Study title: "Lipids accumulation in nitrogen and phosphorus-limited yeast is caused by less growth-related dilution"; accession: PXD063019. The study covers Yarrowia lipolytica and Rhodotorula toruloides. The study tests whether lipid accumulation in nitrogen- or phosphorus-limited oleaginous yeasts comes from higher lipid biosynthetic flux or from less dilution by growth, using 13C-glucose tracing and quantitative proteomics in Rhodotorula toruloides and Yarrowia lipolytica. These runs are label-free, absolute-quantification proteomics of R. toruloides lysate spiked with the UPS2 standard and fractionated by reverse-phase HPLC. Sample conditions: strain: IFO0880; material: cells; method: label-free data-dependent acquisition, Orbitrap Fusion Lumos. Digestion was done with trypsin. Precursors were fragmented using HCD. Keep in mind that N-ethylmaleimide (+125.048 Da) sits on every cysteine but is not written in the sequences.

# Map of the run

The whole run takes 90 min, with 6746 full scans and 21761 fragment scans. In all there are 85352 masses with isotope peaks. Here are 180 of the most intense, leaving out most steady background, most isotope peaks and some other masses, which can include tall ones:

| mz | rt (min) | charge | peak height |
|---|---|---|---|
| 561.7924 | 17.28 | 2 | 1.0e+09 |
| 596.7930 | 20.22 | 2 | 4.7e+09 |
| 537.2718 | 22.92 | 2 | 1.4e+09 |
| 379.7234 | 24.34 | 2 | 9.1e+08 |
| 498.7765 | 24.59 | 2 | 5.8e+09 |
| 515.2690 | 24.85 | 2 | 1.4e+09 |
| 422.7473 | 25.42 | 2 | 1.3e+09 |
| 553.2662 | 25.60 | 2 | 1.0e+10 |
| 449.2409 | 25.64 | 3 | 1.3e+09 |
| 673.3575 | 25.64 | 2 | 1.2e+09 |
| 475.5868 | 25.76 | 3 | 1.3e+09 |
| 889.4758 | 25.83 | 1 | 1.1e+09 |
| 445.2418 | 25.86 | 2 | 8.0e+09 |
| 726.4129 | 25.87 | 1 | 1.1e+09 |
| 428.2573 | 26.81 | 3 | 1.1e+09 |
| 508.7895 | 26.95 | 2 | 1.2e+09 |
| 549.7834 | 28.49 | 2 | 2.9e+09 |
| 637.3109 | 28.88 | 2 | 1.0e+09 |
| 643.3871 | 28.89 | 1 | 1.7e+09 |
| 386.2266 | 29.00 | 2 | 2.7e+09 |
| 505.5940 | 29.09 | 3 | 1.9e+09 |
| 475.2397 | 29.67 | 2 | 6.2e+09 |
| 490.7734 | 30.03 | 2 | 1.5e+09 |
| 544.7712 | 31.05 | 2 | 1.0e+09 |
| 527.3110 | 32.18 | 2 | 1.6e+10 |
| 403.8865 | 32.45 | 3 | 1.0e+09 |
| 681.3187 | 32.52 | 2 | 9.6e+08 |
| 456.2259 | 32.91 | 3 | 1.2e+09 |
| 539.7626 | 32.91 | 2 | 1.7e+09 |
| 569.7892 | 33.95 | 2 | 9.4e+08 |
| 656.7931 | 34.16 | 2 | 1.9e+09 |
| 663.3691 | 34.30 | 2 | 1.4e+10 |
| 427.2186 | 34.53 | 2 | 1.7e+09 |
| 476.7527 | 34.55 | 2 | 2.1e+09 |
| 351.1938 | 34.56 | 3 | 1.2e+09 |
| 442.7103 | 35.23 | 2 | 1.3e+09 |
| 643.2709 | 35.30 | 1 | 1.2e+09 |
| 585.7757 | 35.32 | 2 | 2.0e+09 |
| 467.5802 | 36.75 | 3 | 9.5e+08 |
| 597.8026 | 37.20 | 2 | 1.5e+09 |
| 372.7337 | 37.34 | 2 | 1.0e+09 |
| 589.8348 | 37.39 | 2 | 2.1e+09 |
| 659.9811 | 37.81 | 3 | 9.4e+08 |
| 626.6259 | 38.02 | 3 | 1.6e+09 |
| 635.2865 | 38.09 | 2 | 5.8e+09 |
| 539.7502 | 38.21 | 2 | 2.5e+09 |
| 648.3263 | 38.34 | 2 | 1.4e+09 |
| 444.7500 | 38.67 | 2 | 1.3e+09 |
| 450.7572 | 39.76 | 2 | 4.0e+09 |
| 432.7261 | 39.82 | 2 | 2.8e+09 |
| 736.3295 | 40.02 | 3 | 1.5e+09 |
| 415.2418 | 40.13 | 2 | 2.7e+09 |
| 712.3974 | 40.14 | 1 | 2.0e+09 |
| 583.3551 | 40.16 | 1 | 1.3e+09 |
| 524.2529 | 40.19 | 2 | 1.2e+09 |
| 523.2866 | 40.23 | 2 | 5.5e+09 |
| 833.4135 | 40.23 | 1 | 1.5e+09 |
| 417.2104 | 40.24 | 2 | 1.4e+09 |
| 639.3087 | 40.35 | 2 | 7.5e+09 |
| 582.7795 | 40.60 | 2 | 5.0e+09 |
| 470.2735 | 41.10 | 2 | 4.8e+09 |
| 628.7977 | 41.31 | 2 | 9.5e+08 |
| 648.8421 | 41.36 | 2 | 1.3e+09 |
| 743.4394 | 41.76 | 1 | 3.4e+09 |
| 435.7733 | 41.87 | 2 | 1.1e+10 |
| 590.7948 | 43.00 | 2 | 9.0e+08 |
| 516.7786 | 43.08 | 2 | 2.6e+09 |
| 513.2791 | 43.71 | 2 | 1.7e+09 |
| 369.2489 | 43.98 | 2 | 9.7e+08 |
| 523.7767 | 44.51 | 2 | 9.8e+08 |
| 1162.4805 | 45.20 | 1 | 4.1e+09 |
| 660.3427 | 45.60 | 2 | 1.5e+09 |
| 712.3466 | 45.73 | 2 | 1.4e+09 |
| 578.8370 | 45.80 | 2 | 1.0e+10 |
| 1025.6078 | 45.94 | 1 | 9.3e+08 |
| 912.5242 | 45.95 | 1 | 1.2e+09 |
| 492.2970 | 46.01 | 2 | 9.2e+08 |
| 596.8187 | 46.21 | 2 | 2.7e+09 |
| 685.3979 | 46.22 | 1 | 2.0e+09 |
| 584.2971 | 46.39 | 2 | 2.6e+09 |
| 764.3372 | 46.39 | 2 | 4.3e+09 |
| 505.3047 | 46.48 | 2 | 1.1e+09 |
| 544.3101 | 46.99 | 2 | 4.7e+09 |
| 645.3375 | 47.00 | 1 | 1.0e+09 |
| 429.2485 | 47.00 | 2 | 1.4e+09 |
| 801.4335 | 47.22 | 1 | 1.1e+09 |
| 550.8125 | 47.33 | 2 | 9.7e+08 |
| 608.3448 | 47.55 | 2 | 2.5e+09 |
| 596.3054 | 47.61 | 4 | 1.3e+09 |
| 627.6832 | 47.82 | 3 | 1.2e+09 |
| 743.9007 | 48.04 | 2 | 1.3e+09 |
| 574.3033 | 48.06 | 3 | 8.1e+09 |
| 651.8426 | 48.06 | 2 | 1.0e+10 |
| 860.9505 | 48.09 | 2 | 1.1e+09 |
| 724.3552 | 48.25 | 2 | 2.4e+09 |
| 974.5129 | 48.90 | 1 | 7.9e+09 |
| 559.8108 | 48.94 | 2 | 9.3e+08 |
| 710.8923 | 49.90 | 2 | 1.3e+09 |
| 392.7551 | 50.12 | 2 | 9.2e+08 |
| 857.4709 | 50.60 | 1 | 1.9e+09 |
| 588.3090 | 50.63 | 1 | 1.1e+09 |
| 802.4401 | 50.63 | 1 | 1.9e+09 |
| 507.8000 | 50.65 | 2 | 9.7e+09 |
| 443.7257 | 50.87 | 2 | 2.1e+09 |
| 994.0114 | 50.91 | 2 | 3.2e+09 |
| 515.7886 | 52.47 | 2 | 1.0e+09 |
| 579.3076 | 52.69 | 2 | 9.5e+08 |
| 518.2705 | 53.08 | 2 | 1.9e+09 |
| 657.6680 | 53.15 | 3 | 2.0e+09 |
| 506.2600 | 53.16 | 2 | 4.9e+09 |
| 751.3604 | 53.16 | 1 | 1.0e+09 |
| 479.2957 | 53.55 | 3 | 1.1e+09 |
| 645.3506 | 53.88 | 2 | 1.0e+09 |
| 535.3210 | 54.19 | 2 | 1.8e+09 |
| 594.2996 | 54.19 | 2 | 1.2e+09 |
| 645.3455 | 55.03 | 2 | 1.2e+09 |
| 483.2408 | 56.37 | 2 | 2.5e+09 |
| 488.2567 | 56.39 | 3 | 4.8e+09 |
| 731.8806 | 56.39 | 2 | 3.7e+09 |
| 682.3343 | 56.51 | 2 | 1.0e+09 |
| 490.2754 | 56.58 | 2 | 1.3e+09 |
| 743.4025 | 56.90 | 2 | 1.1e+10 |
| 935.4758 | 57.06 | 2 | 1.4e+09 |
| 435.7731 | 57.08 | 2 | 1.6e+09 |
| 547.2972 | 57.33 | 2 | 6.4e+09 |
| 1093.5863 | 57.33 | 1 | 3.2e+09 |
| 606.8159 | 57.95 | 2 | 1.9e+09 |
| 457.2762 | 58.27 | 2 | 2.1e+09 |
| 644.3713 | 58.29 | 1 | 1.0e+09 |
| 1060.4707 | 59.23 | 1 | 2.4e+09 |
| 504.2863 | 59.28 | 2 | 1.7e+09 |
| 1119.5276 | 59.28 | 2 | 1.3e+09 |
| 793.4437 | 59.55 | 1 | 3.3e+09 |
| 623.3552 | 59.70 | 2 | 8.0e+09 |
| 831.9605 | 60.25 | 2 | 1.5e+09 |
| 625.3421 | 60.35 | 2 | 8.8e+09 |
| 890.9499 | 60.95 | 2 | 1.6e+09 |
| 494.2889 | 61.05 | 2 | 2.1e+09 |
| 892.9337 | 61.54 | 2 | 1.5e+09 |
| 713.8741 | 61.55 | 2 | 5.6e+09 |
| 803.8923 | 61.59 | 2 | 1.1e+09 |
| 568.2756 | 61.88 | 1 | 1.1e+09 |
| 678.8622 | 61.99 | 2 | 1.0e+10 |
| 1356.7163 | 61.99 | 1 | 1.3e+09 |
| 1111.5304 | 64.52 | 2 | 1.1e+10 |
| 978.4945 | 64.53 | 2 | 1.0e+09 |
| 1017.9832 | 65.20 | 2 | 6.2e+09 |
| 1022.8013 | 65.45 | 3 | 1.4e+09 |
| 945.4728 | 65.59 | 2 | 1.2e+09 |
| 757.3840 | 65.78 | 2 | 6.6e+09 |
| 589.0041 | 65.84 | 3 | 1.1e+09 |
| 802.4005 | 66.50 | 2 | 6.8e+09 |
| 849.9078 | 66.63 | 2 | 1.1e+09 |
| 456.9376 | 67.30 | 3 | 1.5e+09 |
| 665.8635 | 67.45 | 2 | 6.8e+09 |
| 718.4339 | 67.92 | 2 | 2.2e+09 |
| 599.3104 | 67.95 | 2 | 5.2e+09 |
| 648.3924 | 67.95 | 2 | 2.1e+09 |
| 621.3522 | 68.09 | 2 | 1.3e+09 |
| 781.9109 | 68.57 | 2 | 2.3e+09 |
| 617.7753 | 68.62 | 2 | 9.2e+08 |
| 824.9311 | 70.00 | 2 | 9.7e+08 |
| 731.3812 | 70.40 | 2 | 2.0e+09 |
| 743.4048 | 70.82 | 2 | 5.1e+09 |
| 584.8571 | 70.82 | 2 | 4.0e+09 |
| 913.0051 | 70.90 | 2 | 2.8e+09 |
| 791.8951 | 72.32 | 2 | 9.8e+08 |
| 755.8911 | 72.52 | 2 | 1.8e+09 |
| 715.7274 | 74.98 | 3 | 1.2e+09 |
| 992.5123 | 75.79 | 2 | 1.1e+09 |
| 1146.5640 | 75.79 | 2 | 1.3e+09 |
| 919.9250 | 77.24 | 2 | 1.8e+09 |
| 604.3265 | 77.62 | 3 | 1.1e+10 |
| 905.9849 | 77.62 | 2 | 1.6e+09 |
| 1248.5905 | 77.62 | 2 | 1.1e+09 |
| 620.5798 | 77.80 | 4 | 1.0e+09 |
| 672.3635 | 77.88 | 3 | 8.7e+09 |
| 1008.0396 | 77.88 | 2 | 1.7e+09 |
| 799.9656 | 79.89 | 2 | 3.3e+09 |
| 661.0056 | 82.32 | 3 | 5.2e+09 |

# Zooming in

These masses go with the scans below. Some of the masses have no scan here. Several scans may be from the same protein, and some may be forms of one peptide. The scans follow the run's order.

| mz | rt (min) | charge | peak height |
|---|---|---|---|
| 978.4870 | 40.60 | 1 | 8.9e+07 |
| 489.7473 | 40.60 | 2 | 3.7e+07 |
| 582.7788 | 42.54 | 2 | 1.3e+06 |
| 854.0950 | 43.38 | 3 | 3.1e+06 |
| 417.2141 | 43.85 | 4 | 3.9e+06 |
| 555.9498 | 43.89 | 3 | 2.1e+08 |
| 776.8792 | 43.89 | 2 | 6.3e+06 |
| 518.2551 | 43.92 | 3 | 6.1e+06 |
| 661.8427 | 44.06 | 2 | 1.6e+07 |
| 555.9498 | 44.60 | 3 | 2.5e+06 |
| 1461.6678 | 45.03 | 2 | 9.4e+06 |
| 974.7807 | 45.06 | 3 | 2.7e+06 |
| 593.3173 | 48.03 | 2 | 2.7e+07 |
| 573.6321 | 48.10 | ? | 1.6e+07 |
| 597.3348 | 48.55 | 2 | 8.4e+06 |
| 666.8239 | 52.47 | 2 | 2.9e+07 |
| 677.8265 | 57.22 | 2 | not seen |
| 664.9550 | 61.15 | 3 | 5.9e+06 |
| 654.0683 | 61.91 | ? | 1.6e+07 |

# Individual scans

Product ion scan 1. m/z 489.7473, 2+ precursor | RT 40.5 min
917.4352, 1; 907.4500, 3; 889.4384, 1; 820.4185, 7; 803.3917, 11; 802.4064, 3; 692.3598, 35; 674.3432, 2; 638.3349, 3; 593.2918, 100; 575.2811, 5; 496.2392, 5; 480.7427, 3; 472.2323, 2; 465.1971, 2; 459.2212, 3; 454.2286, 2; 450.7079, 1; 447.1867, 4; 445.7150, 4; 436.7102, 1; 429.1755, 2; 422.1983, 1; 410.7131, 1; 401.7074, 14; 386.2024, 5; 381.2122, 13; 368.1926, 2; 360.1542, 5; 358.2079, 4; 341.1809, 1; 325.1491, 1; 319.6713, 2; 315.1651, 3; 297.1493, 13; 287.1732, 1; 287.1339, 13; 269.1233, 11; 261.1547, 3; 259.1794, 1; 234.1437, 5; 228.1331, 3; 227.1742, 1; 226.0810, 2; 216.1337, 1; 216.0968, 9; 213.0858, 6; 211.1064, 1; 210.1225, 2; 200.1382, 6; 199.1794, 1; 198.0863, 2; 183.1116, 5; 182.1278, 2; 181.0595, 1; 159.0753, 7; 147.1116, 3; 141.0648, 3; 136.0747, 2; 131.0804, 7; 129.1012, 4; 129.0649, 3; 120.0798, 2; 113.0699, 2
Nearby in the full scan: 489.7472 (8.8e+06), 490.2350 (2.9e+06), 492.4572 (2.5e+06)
Possible peptides: {"ASQVPDFSK": 0.99}
Fragment assignments: 120.08 imm. F | 129.10 y1-H2O | 131.08 a2 | 141.06 b2-H2O | 147.11 y1 | 159.08 b2 | 198.09 internal SQ-H2O | 200.14 internal QV-CO | 213.09 internal PD | 216.10 internal SQ | 216.13 y2-H2O | 228.13 internal QV | 234.14 y2 | 269.12 b3-H2O | 287.13 b3 | 297.15 y5^2 | 315.17 internal SQV | 358.21 a4 | 360.15 internal PDF | 368.19 b4-H2O | 381.21 y3 | 386.20 b4 | 401.71 y7-H2O^2 | 410.71 y7^2 | 445.72 y8-NH3^2 | 447.19 internal PDFS | 454.23 y8^2 | 459.22 internal VPDF | 480.74 p-H2O^2 | 496.24 y4 | 575.28 y5-H2O | 593.29 y5 | 674.34 y6-H2O | 692.36 y6 | 802.41 y7-H2O | 803.39 y7-NH3 | 820.42 y7 | 889.44 y8-H2O | 907.45 y8

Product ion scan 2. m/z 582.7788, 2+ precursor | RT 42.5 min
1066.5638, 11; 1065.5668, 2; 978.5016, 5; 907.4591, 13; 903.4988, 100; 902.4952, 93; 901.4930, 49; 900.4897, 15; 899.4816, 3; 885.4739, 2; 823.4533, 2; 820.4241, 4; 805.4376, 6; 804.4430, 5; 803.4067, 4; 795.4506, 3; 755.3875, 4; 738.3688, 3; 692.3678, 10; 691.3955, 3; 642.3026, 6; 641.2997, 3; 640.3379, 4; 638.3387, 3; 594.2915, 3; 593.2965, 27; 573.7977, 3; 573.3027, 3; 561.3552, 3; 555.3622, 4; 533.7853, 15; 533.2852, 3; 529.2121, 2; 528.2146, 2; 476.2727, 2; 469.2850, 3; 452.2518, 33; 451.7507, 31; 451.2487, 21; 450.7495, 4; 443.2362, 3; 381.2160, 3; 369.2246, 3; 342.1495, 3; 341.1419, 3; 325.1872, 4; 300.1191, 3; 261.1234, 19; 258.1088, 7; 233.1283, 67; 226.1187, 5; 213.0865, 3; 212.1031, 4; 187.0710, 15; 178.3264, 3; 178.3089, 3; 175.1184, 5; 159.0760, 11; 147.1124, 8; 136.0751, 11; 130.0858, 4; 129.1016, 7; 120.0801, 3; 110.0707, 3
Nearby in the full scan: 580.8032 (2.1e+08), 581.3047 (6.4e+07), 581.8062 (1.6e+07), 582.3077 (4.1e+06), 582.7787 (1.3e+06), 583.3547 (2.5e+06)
Relative to scan 1, this peptide measures about 186.06 Da heavier. Shared peaks include scan 1's y1, y3, y5, y6, y7 and y8.
Possible peptides: {"DAASQVPDFSK": 0.99}
Fragment assignments: 120.08 imm. F | 129.10 y1-H2O | 130.09 y1-NH3 | 147.11 y1 | 159.08 a2 | 187.07 b2 | 258.11 b3 | 381.22 y3 | 593.30 y5 | 692.37 y6 | 803.41 y7-NH3 | 820.42 y7 | 907.46 y8 | 978.50 y9

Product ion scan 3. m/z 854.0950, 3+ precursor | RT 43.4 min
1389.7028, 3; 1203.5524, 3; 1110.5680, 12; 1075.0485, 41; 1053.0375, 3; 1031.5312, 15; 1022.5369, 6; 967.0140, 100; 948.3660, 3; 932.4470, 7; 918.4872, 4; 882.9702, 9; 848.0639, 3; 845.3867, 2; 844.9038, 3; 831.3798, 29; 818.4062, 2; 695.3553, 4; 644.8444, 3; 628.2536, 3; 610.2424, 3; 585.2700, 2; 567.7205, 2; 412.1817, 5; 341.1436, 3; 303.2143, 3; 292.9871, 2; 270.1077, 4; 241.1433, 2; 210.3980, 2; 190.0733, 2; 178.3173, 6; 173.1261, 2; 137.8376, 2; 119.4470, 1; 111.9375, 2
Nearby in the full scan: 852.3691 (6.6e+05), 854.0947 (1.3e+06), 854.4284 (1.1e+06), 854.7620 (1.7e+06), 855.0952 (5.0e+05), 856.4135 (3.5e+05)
Possible peptides: {"DGPAASEPAPTPALTSQAAAPQAERR": 0.90}
Fragment assignments: 270.11 b3 | 341.14 b4 | 412.18 b5 | 610.24 b7-H2O | 628.25 b7 | 882.97 y17^2 | 918.49 y18^2 | 967.01 y19^2 | 1022.54 y20-H2O^2 | 1031.53 y20^2 | 1075.05 y21^2 | 1110.57 y22^2

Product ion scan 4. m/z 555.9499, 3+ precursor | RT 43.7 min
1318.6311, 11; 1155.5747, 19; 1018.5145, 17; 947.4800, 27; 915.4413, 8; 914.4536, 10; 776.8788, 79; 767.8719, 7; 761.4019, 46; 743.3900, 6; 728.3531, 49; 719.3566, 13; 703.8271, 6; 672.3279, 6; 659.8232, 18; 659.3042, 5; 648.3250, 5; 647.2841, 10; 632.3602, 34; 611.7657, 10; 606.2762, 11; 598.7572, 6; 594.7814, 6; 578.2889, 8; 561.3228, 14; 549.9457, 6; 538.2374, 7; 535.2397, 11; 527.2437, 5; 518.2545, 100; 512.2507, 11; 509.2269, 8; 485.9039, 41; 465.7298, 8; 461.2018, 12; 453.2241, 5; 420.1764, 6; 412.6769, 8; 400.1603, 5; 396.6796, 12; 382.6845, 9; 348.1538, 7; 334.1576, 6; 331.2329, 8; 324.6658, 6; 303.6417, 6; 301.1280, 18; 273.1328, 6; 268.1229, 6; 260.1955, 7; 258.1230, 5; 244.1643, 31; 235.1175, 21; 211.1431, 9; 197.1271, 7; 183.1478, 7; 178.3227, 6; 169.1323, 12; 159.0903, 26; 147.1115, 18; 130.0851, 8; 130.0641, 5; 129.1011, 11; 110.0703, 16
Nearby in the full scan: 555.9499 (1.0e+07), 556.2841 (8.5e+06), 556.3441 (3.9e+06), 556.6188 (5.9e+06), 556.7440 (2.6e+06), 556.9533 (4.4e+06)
Possible peptides: {"IPHYHAWEATEALK": 0.99}
Fragment assignments: 110.07 imm. H | 129.10 y1-H2O | 130.09 y1-NH3 | 147.11 y1 | 159.09 imm. W | 183.15 a2 | 211.14 b2 | 235.12 internal PH | 258.12 internal AW | 260.20 y2 | 273.13 internal HY-CO | 301.13 internal HY | 324.67 b5^2 | 331.23 y3 | 453.22 b7^2 | 465.73 y8-NH3^2 | 485.90 y12^3 | 509.23 internal HYHA | 518.25 y13^3 | 535.24 internal PHYH | 549.95 p-H2O^3 | 561.32 y5 | 578.29 y10^2 | 594.78 b10-H2O^2 | 606.28 internal PHYHA | 632.36 y6 | 648.33 b5 | 659.30 b11-H2O^2 | 659.82 y11^2 | 703.83 b12^2 | 719.36 b6 | 728.35 y12^2 | 743.39 y7-H2O | 761.40 y7 | 767.87 y13-H2O^2 | 776.88 y13^2 | 947.48 y8 | 1018.51 y9 | 1155.57 y10 | 1318.63 y11

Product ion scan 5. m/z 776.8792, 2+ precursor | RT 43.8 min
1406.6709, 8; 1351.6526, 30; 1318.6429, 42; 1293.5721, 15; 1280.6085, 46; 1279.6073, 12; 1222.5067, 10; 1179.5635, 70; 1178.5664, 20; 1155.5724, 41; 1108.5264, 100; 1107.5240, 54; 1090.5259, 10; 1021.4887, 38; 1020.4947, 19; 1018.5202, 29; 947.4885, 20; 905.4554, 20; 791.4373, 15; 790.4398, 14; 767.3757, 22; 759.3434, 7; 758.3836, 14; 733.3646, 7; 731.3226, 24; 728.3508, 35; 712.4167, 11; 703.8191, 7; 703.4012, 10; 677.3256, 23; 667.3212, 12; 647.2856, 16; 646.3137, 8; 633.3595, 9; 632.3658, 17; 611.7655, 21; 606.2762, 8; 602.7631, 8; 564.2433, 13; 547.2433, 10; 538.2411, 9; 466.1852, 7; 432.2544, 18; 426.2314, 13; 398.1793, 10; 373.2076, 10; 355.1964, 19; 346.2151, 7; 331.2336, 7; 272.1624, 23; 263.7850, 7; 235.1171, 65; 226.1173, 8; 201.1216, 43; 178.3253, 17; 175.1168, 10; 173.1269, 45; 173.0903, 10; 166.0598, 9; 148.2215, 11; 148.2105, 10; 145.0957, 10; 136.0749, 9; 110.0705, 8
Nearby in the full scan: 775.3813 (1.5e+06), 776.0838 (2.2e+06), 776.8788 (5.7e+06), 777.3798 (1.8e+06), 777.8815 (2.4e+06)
Relative to scan 4, this peptide measures about 113.08 Da lighter. The two peak together, so the shorter may have broken off the longer in the ion source. The peaks in common include scan 4's y3, y6, y8, y9, y10, y11 and y12^2. Shifted by that mass, divided by the ion's charge: scan 4's b6 to 606.28 (b5 here), b12^2 to 647.29 (b11^2 here).
Possible peptides: {"PHYHAWEATEALK": 0.99}
Fragment assignments: 110.07 imm. H | 136.07 imm. Y | 235.12 b2 | 331.23 y3 | 398.18 b3 | 538.24 b9-H2O^2 | 547.24 b9^2 | 602.76 b10-H2O^2 | 606.28 b5 | 611.77 b10^2 | 632.37 y6 | 647.29 b11^2 | 703.82 b12^2 | 728.35 y12^2 | 947.49 y8 | 1018.52 y9 | 1155.57 y10 | 1222.51 b10 | 1293.57 b11 | 1318.64 y11 | 1406.67 b12

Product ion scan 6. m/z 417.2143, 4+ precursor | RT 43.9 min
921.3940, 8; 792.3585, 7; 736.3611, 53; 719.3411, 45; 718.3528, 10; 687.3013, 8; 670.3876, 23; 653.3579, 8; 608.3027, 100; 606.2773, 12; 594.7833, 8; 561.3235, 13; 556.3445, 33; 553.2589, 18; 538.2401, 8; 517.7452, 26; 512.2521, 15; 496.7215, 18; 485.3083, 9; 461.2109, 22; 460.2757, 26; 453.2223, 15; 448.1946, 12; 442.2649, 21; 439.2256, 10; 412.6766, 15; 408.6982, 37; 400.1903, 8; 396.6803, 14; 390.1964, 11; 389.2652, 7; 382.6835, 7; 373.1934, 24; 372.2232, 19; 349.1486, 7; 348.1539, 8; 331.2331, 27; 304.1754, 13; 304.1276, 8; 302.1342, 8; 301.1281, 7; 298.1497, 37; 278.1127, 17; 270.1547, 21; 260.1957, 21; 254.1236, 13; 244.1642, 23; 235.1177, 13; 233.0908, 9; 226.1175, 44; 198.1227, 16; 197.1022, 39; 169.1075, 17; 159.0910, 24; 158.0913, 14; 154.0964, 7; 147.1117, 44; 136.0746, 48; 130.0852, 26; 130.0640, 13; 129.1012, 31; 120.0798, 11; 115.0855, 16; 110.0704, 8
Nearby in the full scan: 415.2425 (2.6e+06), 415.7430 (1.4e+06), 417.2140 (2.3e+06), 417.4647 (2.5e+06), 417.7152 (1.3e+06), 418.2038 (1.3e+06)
Same neutral mass as scan 4, in a different charge state and at about the same time. The peaks in common include scan 4's b7^2, y1, y2, y3 and y5.
Possible peptides: {"IPHYHAWEATEALK": 0.99}
Fragment assignments: 110.07 imm. H | 129.10 y1-H2O | 130.09 y1-NH3 | 136.07 imm. Y | 147.11 y1 | 159.09 imm. W | 260.20 y2 | 302.13 internal EAT | 331.23 y3 | 442.26 y4-H2O | 453.22 b7^2 | 460.28 y4 | 517.75 b8^2 | 553.26 b9^2 | 561.32 y5 | 594.78 b10-H2O^2 | 606.28 internal PHYHA | 719.34 y12-H2O^2 | 792.36 internal PHYHAW

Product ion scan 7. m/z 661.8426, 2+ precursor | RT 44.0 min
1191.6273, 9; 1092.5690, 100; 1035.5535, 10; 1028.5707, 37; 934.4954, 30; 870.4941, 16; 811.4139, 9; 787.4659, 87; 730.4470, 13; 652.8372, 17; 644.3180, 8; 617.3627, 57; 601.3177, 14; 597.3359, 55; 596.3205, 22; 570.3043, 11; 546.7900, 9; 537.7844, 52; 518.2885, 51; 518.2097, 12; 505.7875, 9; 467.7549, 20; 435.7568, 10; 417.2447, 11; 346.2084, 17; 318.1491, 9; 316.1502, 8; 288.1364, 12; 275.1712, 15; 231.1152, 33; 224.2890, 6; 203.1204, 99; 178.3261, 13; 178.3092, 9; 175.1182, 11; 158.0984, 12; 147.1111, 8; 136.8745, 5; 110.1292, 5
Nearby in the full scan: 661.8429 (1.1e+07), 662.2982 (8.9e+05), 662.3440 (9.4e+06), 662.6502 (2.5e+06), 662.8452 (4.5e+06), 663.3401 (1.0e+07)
Possible peptides: {"MVGTM[Oxidation]GLVTAAGAK": 0.99}
Fragment assignments: 147.11 y1 | 203.12 a2 | 231.12 b2 | 275.17 y3 | 288.14 b3 | 318.15 internal M[Oxidation]GL | 346.21 y4 | 417.24 y5 | 435.76 y10-CH4SO^2 | 467.75 y10^2 | 518.21 b5-H2O | 518.29 y6 | 537.78 y12-H2O^2 | 546.79 y12^2 | 596.32 y13^2 | 617.36 y7 | 652.84 p-H2O^2 | 730.45 y8 | 787.47 y9 | 934.50 y10 | 1028.57 y12-CH4SO | 1035.55 y11 | 1092.57 y12 | 1191.63 y13

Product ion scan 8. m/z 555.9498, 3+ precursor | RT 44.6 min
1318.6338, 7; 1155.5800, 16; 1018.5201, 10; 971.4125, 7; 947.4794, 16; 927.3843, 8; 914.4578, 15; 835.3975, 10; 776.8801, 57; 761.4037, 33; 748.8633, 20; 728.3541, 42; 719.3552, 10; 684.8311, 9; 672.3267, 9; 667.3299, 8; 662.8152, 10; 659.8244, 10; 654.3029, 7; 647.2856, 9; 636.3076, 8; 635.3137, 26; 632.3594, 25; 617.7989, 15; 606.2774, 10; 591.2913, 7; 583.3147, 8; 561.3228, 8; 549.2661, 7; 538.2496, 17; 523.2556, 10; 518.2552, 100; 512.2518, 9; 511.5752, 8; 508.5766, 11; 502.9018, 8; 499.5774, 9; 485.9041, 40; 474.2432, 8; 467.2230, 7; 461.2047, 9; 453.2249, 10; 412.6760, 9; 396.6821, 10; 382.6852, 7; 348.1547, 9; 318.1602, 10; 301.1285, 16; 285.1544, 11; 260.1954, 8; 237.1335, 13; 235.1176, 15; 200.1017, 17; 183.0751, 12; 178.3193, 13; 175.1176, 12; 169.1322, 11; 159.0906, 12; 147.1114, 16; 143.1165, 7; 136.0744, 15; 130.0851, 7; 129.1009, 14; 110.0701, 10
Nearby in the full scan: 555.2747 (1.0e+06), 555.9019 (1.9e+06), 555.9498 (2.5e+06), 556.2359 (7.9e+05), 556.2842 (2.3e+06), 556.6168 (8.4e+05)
Same precursor as scan 4. The peaks in common include scan 4's y9, y10, y11, y11^2, y12^2, y12^3, y13^2 and y13^3.
Possible peptides: {"IPHYHAWEATEALK": 0.99}
Fragment assignments: 110.07 imm. H | 129.10 y1-H2O | 130.09 y1-NH3 | 136.07 imm. Y | 147.11 y1 | 159.09 imm. W | 260.20 y2 | 453.22 b7^2 | 474.24 y8^2 | 485.90 y12^3 | 518.26 y13^3 | 561.32 y5 | 606.28 internal PHYHA | 632.36 y6 | 659.82 y11^2 | 719.36 b6 | 728.35 y12^2 | 761.40 y7 | 776.88 y13^2 | 947.48 y8 | 1018.52 y9 | 1155.58 y10 | 1318.63 y11

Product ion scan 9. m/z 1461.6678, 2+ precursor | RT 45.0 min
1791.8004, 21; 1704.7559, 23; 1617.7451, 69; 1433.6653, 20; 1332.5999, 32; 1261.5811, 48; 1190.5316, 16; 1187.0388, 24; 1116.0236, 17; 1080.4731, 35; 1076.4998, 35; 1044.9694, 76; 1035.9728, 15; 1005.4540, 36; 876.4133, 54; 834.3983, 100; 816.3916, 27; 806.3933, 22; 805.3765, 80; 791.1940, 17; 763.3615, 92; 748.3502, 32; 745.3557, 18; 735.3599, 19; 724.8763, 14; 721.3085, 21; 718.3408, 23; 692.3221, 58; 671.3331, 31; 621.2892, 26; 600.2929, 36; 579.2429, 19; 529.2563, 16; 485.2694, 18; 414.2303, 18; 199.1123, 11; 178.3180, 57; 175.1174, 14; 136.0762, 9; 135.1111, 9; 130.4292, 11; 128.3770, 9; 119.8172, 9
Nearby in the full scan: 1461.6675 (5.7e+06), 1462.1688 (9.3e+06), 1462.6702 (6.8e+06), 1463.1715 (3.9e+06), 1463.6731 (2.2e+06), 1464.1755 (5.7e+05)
Possible peptides: {"YDSALAAAAPAESSPSTAANAEAGPSGSSSAR": 0.99}
Fragment assignments: 136.08 imm. Y | 175.12 y1 | 621.29 b6 | 692.32 b7 | 735.36 a8 | 745.36 b8-H2O | 748.35 y8 | 763.36 b8 | 805.38 y9 | 816.39 b9-H2O | 834.40 b9 | 876.41 y10 | 1005.45 y11 | 1035.97 y23-H2O^2 | 1044.97 y23^2 | 1076.50 y12 | 1080.47 y24^2 | 1116.02 y25^2 | 1187.04 y27^2 | 1190.53 y13 | 1261.58 y14 | 1332.60 y15 | 1433.67 y16 | 1617.75 y18 | 1704.76 y19 | 1791.80 y20

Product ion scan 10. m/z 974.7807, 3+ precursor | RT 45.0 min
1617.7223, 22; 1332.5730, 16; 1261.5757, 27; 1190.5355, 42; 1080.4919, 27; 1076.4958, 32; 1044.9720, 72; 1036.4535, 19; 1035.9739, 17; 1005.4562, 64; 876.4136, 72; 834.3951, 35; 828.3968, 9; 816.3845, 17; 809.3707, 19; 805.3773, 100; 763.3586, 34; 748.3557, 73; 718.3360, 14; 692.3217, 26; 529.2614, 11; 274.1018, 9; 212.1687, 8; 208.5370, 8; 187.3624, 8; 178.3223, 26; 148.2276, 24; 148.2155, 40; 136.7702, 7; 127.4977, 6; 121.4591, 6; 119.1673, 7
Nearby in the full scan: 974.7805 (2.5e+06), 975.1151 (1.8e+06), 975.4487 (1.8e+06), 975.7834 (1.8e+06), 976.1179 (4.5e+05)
Same neutral mass as scan 9, in a different charge state and at about the same time. Shared peaks include that scan's y9, y10, y11, y12, y13, y14, y23^2 and y24^2.
Possible peptides: {"YDSALAAAAPAESSPSTAANAEAGPSGSSSAR": 0.90}
Fragment assignments: 274.10 internal DSA | 692.32 b7 | 748.36 y8 | 763.36 b8 | 805.38 y9 | 809.37 y18^2 | 816.38 b9-H2O | 834.40 b9 | 876.41 y10 | 1005.46 y11 | 1035.97 y23-H2O^2 | 1036.45 y23-NH3^2 | 1044.97 y23^2 | 1076.50 y12 | 1080.49 y24^2 | 1190.54 y13 | 1261.58 y14

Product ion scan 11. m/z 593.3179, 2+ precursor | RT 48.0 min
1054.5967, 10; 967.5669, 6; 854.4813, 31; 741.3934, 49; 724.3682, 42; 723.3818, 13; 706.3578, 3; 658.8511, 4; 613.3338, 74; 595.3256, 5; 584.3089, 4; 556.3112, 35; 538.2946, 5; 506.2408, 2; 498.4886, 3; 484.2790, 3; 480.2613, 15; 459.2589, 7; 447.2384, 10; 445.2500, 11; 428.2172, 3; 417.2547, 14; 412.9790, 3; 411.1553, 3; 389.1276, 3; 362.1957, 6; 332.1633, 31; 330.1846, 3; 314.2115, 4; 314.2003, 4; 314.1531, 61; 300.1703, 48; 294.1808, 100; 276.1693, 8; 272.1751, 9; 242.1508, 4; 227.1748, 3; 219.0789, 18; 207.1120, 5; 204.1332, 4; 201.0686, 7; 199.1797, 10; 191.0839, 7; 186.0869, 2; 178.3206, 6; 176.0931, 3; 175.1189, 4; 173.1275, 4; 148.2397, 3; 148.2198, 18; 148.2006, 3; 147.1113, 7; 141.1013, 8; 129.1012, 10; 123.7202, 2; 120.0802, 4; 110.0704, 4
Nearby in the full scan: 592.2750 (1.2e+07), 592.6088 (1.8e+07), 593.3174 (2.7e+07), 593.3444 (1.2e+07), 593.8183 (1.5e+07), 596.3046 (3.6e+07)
Possible peptides: {"MSLIQGPPGTGK": 0.99}
Fragment assignments: 129.10 y1-H2O | 147.11 y1 | 186.09 internal QG | 191.08 a2 | 199.18 internal LI-CO | 201.07 b2-H2O | 204.13 y2 | 219.08 b2 | 227.17 internal LI | 242.15 internal IQ | 314.15 b3-H2O | 314.21 internal SLI | 332.16 b3 | 362.20 y8-H2O^2 | 417.25 a4 | 445.25 b4 | 459.26 y5 | 484.28 y10^2 | 538.29 y6-H2O | 556.31 y6 | 584.31 p-H2O^2 | 595.33 y7-H2O | 613.33 y7 | 723.38 y8-H2O | 724.37 y8-NH3 | 741.39 y8 | 854.48 y9 | 967.57 y10 | 1054.60 y11

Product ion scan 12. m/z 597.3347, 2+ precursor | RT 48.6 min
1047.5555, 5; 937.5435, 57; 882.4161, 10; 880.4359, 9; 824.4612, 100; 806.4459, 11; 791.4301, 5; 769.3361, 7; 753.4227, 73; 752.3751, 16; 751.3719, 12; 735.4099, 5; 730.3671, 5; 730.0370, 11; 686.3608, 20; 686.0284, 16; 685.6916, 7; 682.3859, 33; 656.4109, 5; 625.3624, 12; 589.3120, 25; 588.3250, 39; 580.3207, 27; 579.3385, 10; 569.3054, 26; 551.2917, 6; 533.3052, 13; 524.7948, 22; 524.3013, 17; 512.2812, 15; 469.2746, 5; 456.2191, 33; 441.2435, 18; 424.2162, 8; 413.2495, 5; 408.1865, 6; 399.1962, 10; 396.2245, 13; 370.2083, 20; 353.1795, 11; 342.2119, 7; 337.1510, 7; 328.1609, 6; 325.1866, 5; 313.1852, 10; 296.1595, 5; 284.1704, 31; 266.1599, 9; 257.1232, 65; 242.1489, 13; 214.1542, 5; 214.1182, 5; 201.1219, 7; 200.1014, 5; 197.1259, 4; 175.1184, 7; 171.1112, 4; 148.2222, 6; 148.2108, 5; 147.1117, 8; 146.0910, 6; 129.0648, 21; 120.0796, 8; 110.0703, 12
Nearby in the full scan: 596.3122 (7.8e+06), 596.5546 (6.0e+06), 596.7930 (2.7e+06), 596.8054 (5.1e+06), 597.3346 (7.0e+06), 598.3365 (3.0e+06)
Possible peptides: {"GAQLAALIGDHK": 0.99}
Fragment assignments: 110.07 imm. H | 129.06 b2 | 147.11 y1 | 171.11 internal IG | 200.10 internal AQ | 214.15 internal QL-CO | 242.15 internal QL | 257.12 b3 | 266.16 y2-H2O | 284.17 y2 | 313.19 internal AQL | 342.21 a4 | 353.18 b4-NH3 | 370.21 b4 | 399.20 y3 | 413.25 a5 | 424.22 b5-NH3 | 441.24 b5 | 456.22 y4 | 469.27 y9^2 | 512.28 b6 | 524.30 y10-H2O^2 | 524.79 y10-NH3^2 | 533.31 y10^2 | 551.29 y5-H2O | 569.31 y5 | 588.33 p-H2O^2 | 625.36 b7 | 682.39 y6 | 735.41 y7-H2O | 753.42 y7 | 806.45 y8-H2O | 824.46 y8 | 937.54 y9 | 1047.56 b11

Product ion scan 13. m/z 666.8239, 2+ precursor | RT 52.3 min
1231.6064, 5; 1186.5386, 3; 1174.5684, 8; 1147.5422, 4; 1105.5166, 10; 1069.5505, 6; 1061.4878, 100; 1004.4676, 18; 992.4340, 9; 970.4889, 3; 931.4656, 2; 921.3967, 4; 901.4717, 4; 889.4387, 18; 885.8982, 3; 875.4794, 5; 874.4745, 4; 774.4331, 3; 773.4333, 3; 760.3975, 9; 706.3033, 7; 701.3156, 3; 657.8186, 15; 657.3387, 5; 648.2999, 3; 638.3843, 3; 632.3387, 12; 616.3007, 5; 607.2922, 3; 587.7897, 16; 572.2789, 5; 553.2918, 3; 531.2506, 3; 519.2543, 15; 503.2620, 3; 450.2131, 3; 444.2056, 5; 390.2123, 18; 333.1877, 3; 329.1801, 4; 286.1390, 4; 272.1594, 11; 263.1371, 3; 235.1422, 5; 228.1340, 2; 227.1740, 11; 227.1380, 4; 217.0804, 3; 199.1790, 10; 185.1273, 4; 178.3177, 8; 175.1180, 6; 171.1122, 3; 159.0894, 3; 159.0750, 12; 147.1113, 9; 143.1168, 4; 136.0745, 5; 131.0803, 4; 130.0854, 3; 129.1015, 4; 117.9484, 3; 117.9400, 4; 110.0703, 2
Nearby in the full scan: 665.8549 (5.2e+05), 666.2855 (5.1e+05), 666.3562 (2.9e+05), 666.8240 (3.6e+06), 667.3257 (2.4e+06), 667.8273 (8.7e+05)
Possible peptides: {"TGLGDEQIEGWK": 0.99}
Fragment assignments: 129.10 y1-H2O | 130.09 y1-NH3 | 131.08 a2 | 143.12 internal GL-CO | 147.11 y1 | 159.08 b2 | 159.09 imm. W | 171.11 internal GL | 228.13 internal GLG | 272.16 b3 | 286.14 internal LGD | 329.18 b4 | 333.19 y2 | 390.21 y3 | 444.21 b5 | 519.25 y4 | 531.25 y9^2 | 587.79 y10^2 | 607.29 y11-H2O^2 | 616.30 y11^2 | 632.34 y5 | 657.82 p-H2O^2 | 701.32 b7 | 760.40 y6 | 889.44 y7 | 1004.47 y8 | 1061.49 y9 | 1174.57 y10 | 1186.54 b11 | 1231.61 y11

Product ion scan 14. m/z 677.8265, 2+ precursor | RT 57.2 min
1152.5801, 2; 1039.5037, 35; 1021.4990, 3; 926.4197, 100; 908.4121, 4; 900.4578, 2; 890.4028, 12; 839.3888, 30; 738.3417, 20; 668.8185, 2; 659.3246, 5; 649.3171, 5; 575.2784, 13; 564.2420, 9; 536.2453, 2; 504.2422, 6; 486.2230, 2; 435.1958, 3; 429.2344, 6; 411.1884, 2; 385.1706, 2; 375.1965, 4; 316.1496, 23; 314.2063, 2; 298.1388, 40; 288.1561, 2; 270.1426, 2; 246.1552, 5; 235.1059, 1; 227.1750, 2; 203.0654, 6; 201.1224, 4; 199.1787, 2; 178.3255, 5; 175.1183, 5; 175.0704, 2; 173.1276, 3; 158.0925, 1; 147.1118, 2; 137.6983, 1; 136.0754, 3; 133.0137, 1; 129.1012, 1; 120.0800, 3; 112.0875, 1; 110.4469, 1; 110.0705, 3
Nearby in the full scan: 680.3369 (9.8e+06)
Possible peptides: {"DSLLSTYAEEAR": 0.99}
Fragment assignments: 112.09 imm. R-NH3 | 136.08 imm. Y | 158.09 y1-NH3 | 173.13 internal SL-CO | 175.07 a2 | 175.12 y1 | 199.18 internal LL-CO | 201.12 internal SL | 203.07 b2 | 227.18 internal LL | 235.11 internal YA | 246.16 y2 | 288.16 a3 | 298.14 b3-H2O | 314.21 internal SLL | 316.15 b3 | 375.20 y3 | 411.19 y7-H2O^2 | 429.23 b4 | 486.22 y4-H2O | 504.24 y4 | 575.28 y5 | 668.82 p-H2O^2 | 738.34 y6 | 839.39 y7 | 908.41 y8-H2O | 926.42 y8 | 1021.50 y9-H2O | 1039.50 y9 | 1152.58 y10

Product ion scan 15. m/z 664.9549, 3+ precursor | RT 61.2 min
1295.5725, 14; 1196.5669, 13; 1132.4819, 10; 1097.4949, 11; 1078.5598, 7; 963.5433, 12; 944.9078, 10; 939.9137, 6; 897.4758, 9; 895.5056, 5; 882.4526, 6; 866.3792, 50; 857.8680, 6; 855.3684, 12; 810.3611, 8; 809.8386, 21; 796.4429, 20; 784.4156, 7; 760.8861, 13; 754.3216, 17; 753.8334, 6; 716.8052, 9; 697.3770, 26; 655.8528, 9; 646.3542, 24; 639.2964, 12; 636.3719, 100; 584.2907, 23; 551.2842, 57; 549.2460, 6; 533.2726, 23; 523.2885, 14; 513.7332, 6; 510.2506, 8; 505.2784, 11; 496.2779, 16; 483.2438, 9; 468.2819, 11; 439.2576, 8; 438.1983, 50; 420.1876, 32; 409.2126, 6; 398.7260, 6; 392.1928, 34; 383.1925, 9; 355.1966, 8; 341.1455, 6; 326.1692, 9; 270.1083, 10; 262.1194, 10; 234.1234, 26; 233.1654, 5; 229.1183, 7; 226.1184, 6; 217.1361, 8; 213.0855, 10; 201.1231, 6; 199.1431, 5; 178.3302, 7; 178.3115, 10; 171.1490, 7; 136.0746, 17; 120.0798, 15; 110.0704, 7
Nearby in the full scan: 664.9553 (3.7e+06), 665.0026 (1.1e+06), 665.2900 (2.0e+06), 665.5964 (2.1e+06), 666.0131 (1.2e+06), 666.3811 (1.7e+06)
Possible peptides: {"NFLGEHYNYTDEGMFR": 0.99}
Fragment assignments: 110.07 imm. H | 120.08 imm. F | 136.07 imm. Y | 234.12 a2 | 262.12 b2 | 510.25 y4 | 639.30 y5 | 716.81 y11^2 | 754.32 y6 | 809.84 y13^2 | 855.37 y7 | 857.87 y14-NH3^2 | 866.38 y14^2 | 939.91 y15^2 | 1132.48 y9

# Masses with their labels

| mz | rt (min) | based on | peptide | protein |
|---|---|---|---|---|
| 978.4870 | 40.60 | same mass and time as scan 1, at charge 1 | ASQVPDFSK | Cytochrome b-c1 complex subunit Rieske, mitochondrial (A0A0K3CGZ5) |
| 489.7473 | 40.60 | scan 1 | ASQVPDFSK | Cytochrome b-c1 complex subunit Rieske, mitochondrial (A0A0K3CGZ5) |
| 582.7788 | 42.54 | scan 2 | DAASQVPDFSK | Cytochrome b-c1 complex subunit Rieske, mitochondrial (A0A0K3CGZ5) |
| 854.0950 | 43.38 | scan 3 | DGPAASEPAPTPALTSQAAAPQAERR | BY PROTMAP: gi|342320358|gb|EGU12299.1| Proteophosphoglycan ppg4 [Rhodotorula glutinis ATCC 204091] (A0A0K3CS43) |
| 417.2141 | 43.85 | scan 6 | IPHYHAWEATEALK | BY PROTMAP: gi|472580437|gb|EMS18237.1| delta-12 fatty acid desaturase [Rhodosporidium toruloides NP11] gi|647395144|emb|CDR36347.1| RHTO0S02e00760g1_1 [Rhodosporidium toruloides] (A0A0K3CBP2) |
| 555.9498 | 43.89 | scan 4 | IPHYHAWEATEALK | BY PROTMAP: gi|472580437|gb|EMS18237.1| delta-12 fatty acid desaturase [Rhodosporidium toruloides NP11] gi|647395144|emb|CDR36347.1| RHTO0S02e00760g1_1 [Rhodosporidium toruloides] (A0A0K3CBP2) |
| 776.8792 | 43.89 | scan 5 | PHYHAWEATEALK | BY PROTMAP: gi|472580437|gb|EMS18237.1| delta-12 fatty acid desaturase [Rhodosporidium toruloides NP11] gi|647395144|emb|CDR36347.1| RHTO0S02e00760g1_1 [Rhodosporidium toruloides] (A0A0K3CBP2) |
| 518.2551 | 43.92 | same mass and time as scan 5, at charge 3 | PHYHAWEATEALK | BY PROTMAP: gi|472580437|gb|EMS18237.1| delta-12 fatty acid desaturase [Rhodosporidium toruloides NP11] gi|647395144|emb|CDR36347.1| RHTO0S02e00760g1_1 [Rhodosporidium toruloides] (A0A0K3CBP2) |
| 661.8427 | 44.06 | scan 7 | MVGTM[Oxidation]GLVTAAGAK | Cytochrome b-c1 complex subunit Rieske, mitochondrial (A0A0K3CGZ5) |
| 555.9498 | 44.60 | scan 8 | IPHYHAWEATEALK | BY PROTMAP: gi|472580437|gb|EMS18237.1| delta-12 fatty acid desaturase [Rhodosporidium toruloides NP11] gi|647395144|emb|CDR36347.1| RHTO0S02e00760g1_1 [Rhodosporidium toruloides] (A0A0K3CBP2) |
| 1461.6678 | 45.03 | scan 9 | YDSALAAAAPAESSPSTAANAEAGPSGSSSAR | BY PROTMAP: gi|472585369|gb|EMS22923.1| Bromodomain-containing protein [Rhodosporidium toruloides NP11] gi|647399521|emb|CDR44368.1| RHTO0S09e03158g1_1 [Rhodosporidium toruloides] (A0A0K3CMC7) |
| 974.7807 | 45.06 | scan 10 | YDSALAAAAPAESSPSTAANAEAGPSGSSSAR | BY PROTMAP: gi|472585369|gb|EMS22923.1| Bromodomain-containing protein [Rhodosporidium toruloides NP11] gi|647399521|emb|CDR44368.1| RHTO0S09e03158g1_1 [Rhodosporidium toruloides] (A0A0K3CMC7) |
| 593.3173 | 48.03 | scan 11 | MSLIQGPPGTGK | BY PROTMAP: gi|472587421|gb|EMS24920.1| DNA helicase [Rhodosporidium toruloides NP11] gi|647401353|emb|CDR47527.1| RHTO0S14e04874g1_1 [Rhodosporidium toruloides] (A0A0K3C9X3) |
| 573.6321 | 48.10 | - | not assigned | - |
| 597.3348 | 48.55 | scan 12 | GAQLAALIGDHK | BY PROTMAP: gi|472587421|gb|EMS24920.1| DNA helicase [Rhodosporidium toruloides NP11] gi|647401353|emb|CDR47527.1| RHTO0S14e04874g1_1 [Rhodosporidium toruloides] (A0A0K3C9X3) |
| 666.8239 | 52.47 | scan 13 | TGLGDEQIEGWK | BY PROTMAP: gi|342320358|gb|EGU12299.1| Proteophosphoglycan ppg4 [Rhodotorula glutinis ATCC 204091] (A0A0K3CS43) |
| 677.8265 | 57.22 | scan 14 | DSLLSTYAEEAR | BY PROTMAP: gi|472585369|gb|EMS22923.1| Bromodomain-containing protein [Rhodosporidium toruloides NP11] gi|647399521|emb|CDR44368.1| RHTO0S09e03158g1_1 [Rhodosporidium toruloides] (A0A0K3CMC7) |
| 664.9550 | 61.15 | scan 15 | NFLGEHYNYTDEGMFR | BY PROTMAP: gi|472580437|gb|EMS18237.1| delta-12 fatty acid desaturase [Rhodosporidium toruloides NP11] gi|647395144|emb|CDR36347.1| RHTO0S02e00760g1_1 [Rhodosporidium toruloides] (A0A0K3CBP2) |
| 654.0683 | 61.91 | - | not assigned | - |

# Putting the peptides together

- Scans 1, 2 and 7: 3 peptides of Cytochrome b-c1 complex subunit Rieske, mitochondrial (FGENESH: predicted gene_4.93, A0A0K3CGZ5). These scans cover residues 94-104 and 121-134 of its 278 residues.
- Scans 3 and 13: 2 peptides of BY PROTMAP: gi|342320358|gb|EGU12299.1| Proteophosphoglycan ppg4 [Rhodotorula glutinis ATCC 204091] (FGENESH: predicted gene_18.69, A0A0K3CS43). These scans cover residues 991-1016 and 1177-1188 of its 1328 residues.
- Scans 4, 5, 6, 8 and 15: 3 peptides of BY PROTMAP: gi|472580437|gb|EMS18237.1| delta-12 fatty acid desaturase [Rhodosporidium toruloides NP11] gi|647395144|emb|CDR36347.1| RHTO0S02e00760g1_1 [Rhodosporidium toruloides] (FGENESH: predicted gene_1.422, A0A0K3CBP2). These scans cover residues 376-405 of its 451 residues.
- Scans 9, 10 and 14: 2 peptides of BY PROTMAP: gi|472585369|gb|EMS22923.1| Bromodomain-containing protein [Rhodosporidium toruloides NP11] gi|647399521|emb|CDR44368.1| RHTO0S09e03158g1_1 [Rhodosporidium toruloides] (FGENESH: predicted gene_11.214, A0A0K3CMC7). These scans cover residues 113-124 and 137-168 of its 453 residues.
- Scans 11 and 12: 2 peptides of BY PROTMAP: gi|472587421|gb|EMS24920.1| DNA helicase [Rhodosporidium toruloides NP11] gi|647401353|emb|CDR47527.1| RHTO0S14e04874g1_1 [Rhodosporidium toruloides] (FGENESH: predicted gene_2.698, A0A0K3C9X3). These scans cover residues 614-625 and 813-824 of its 1157 residues.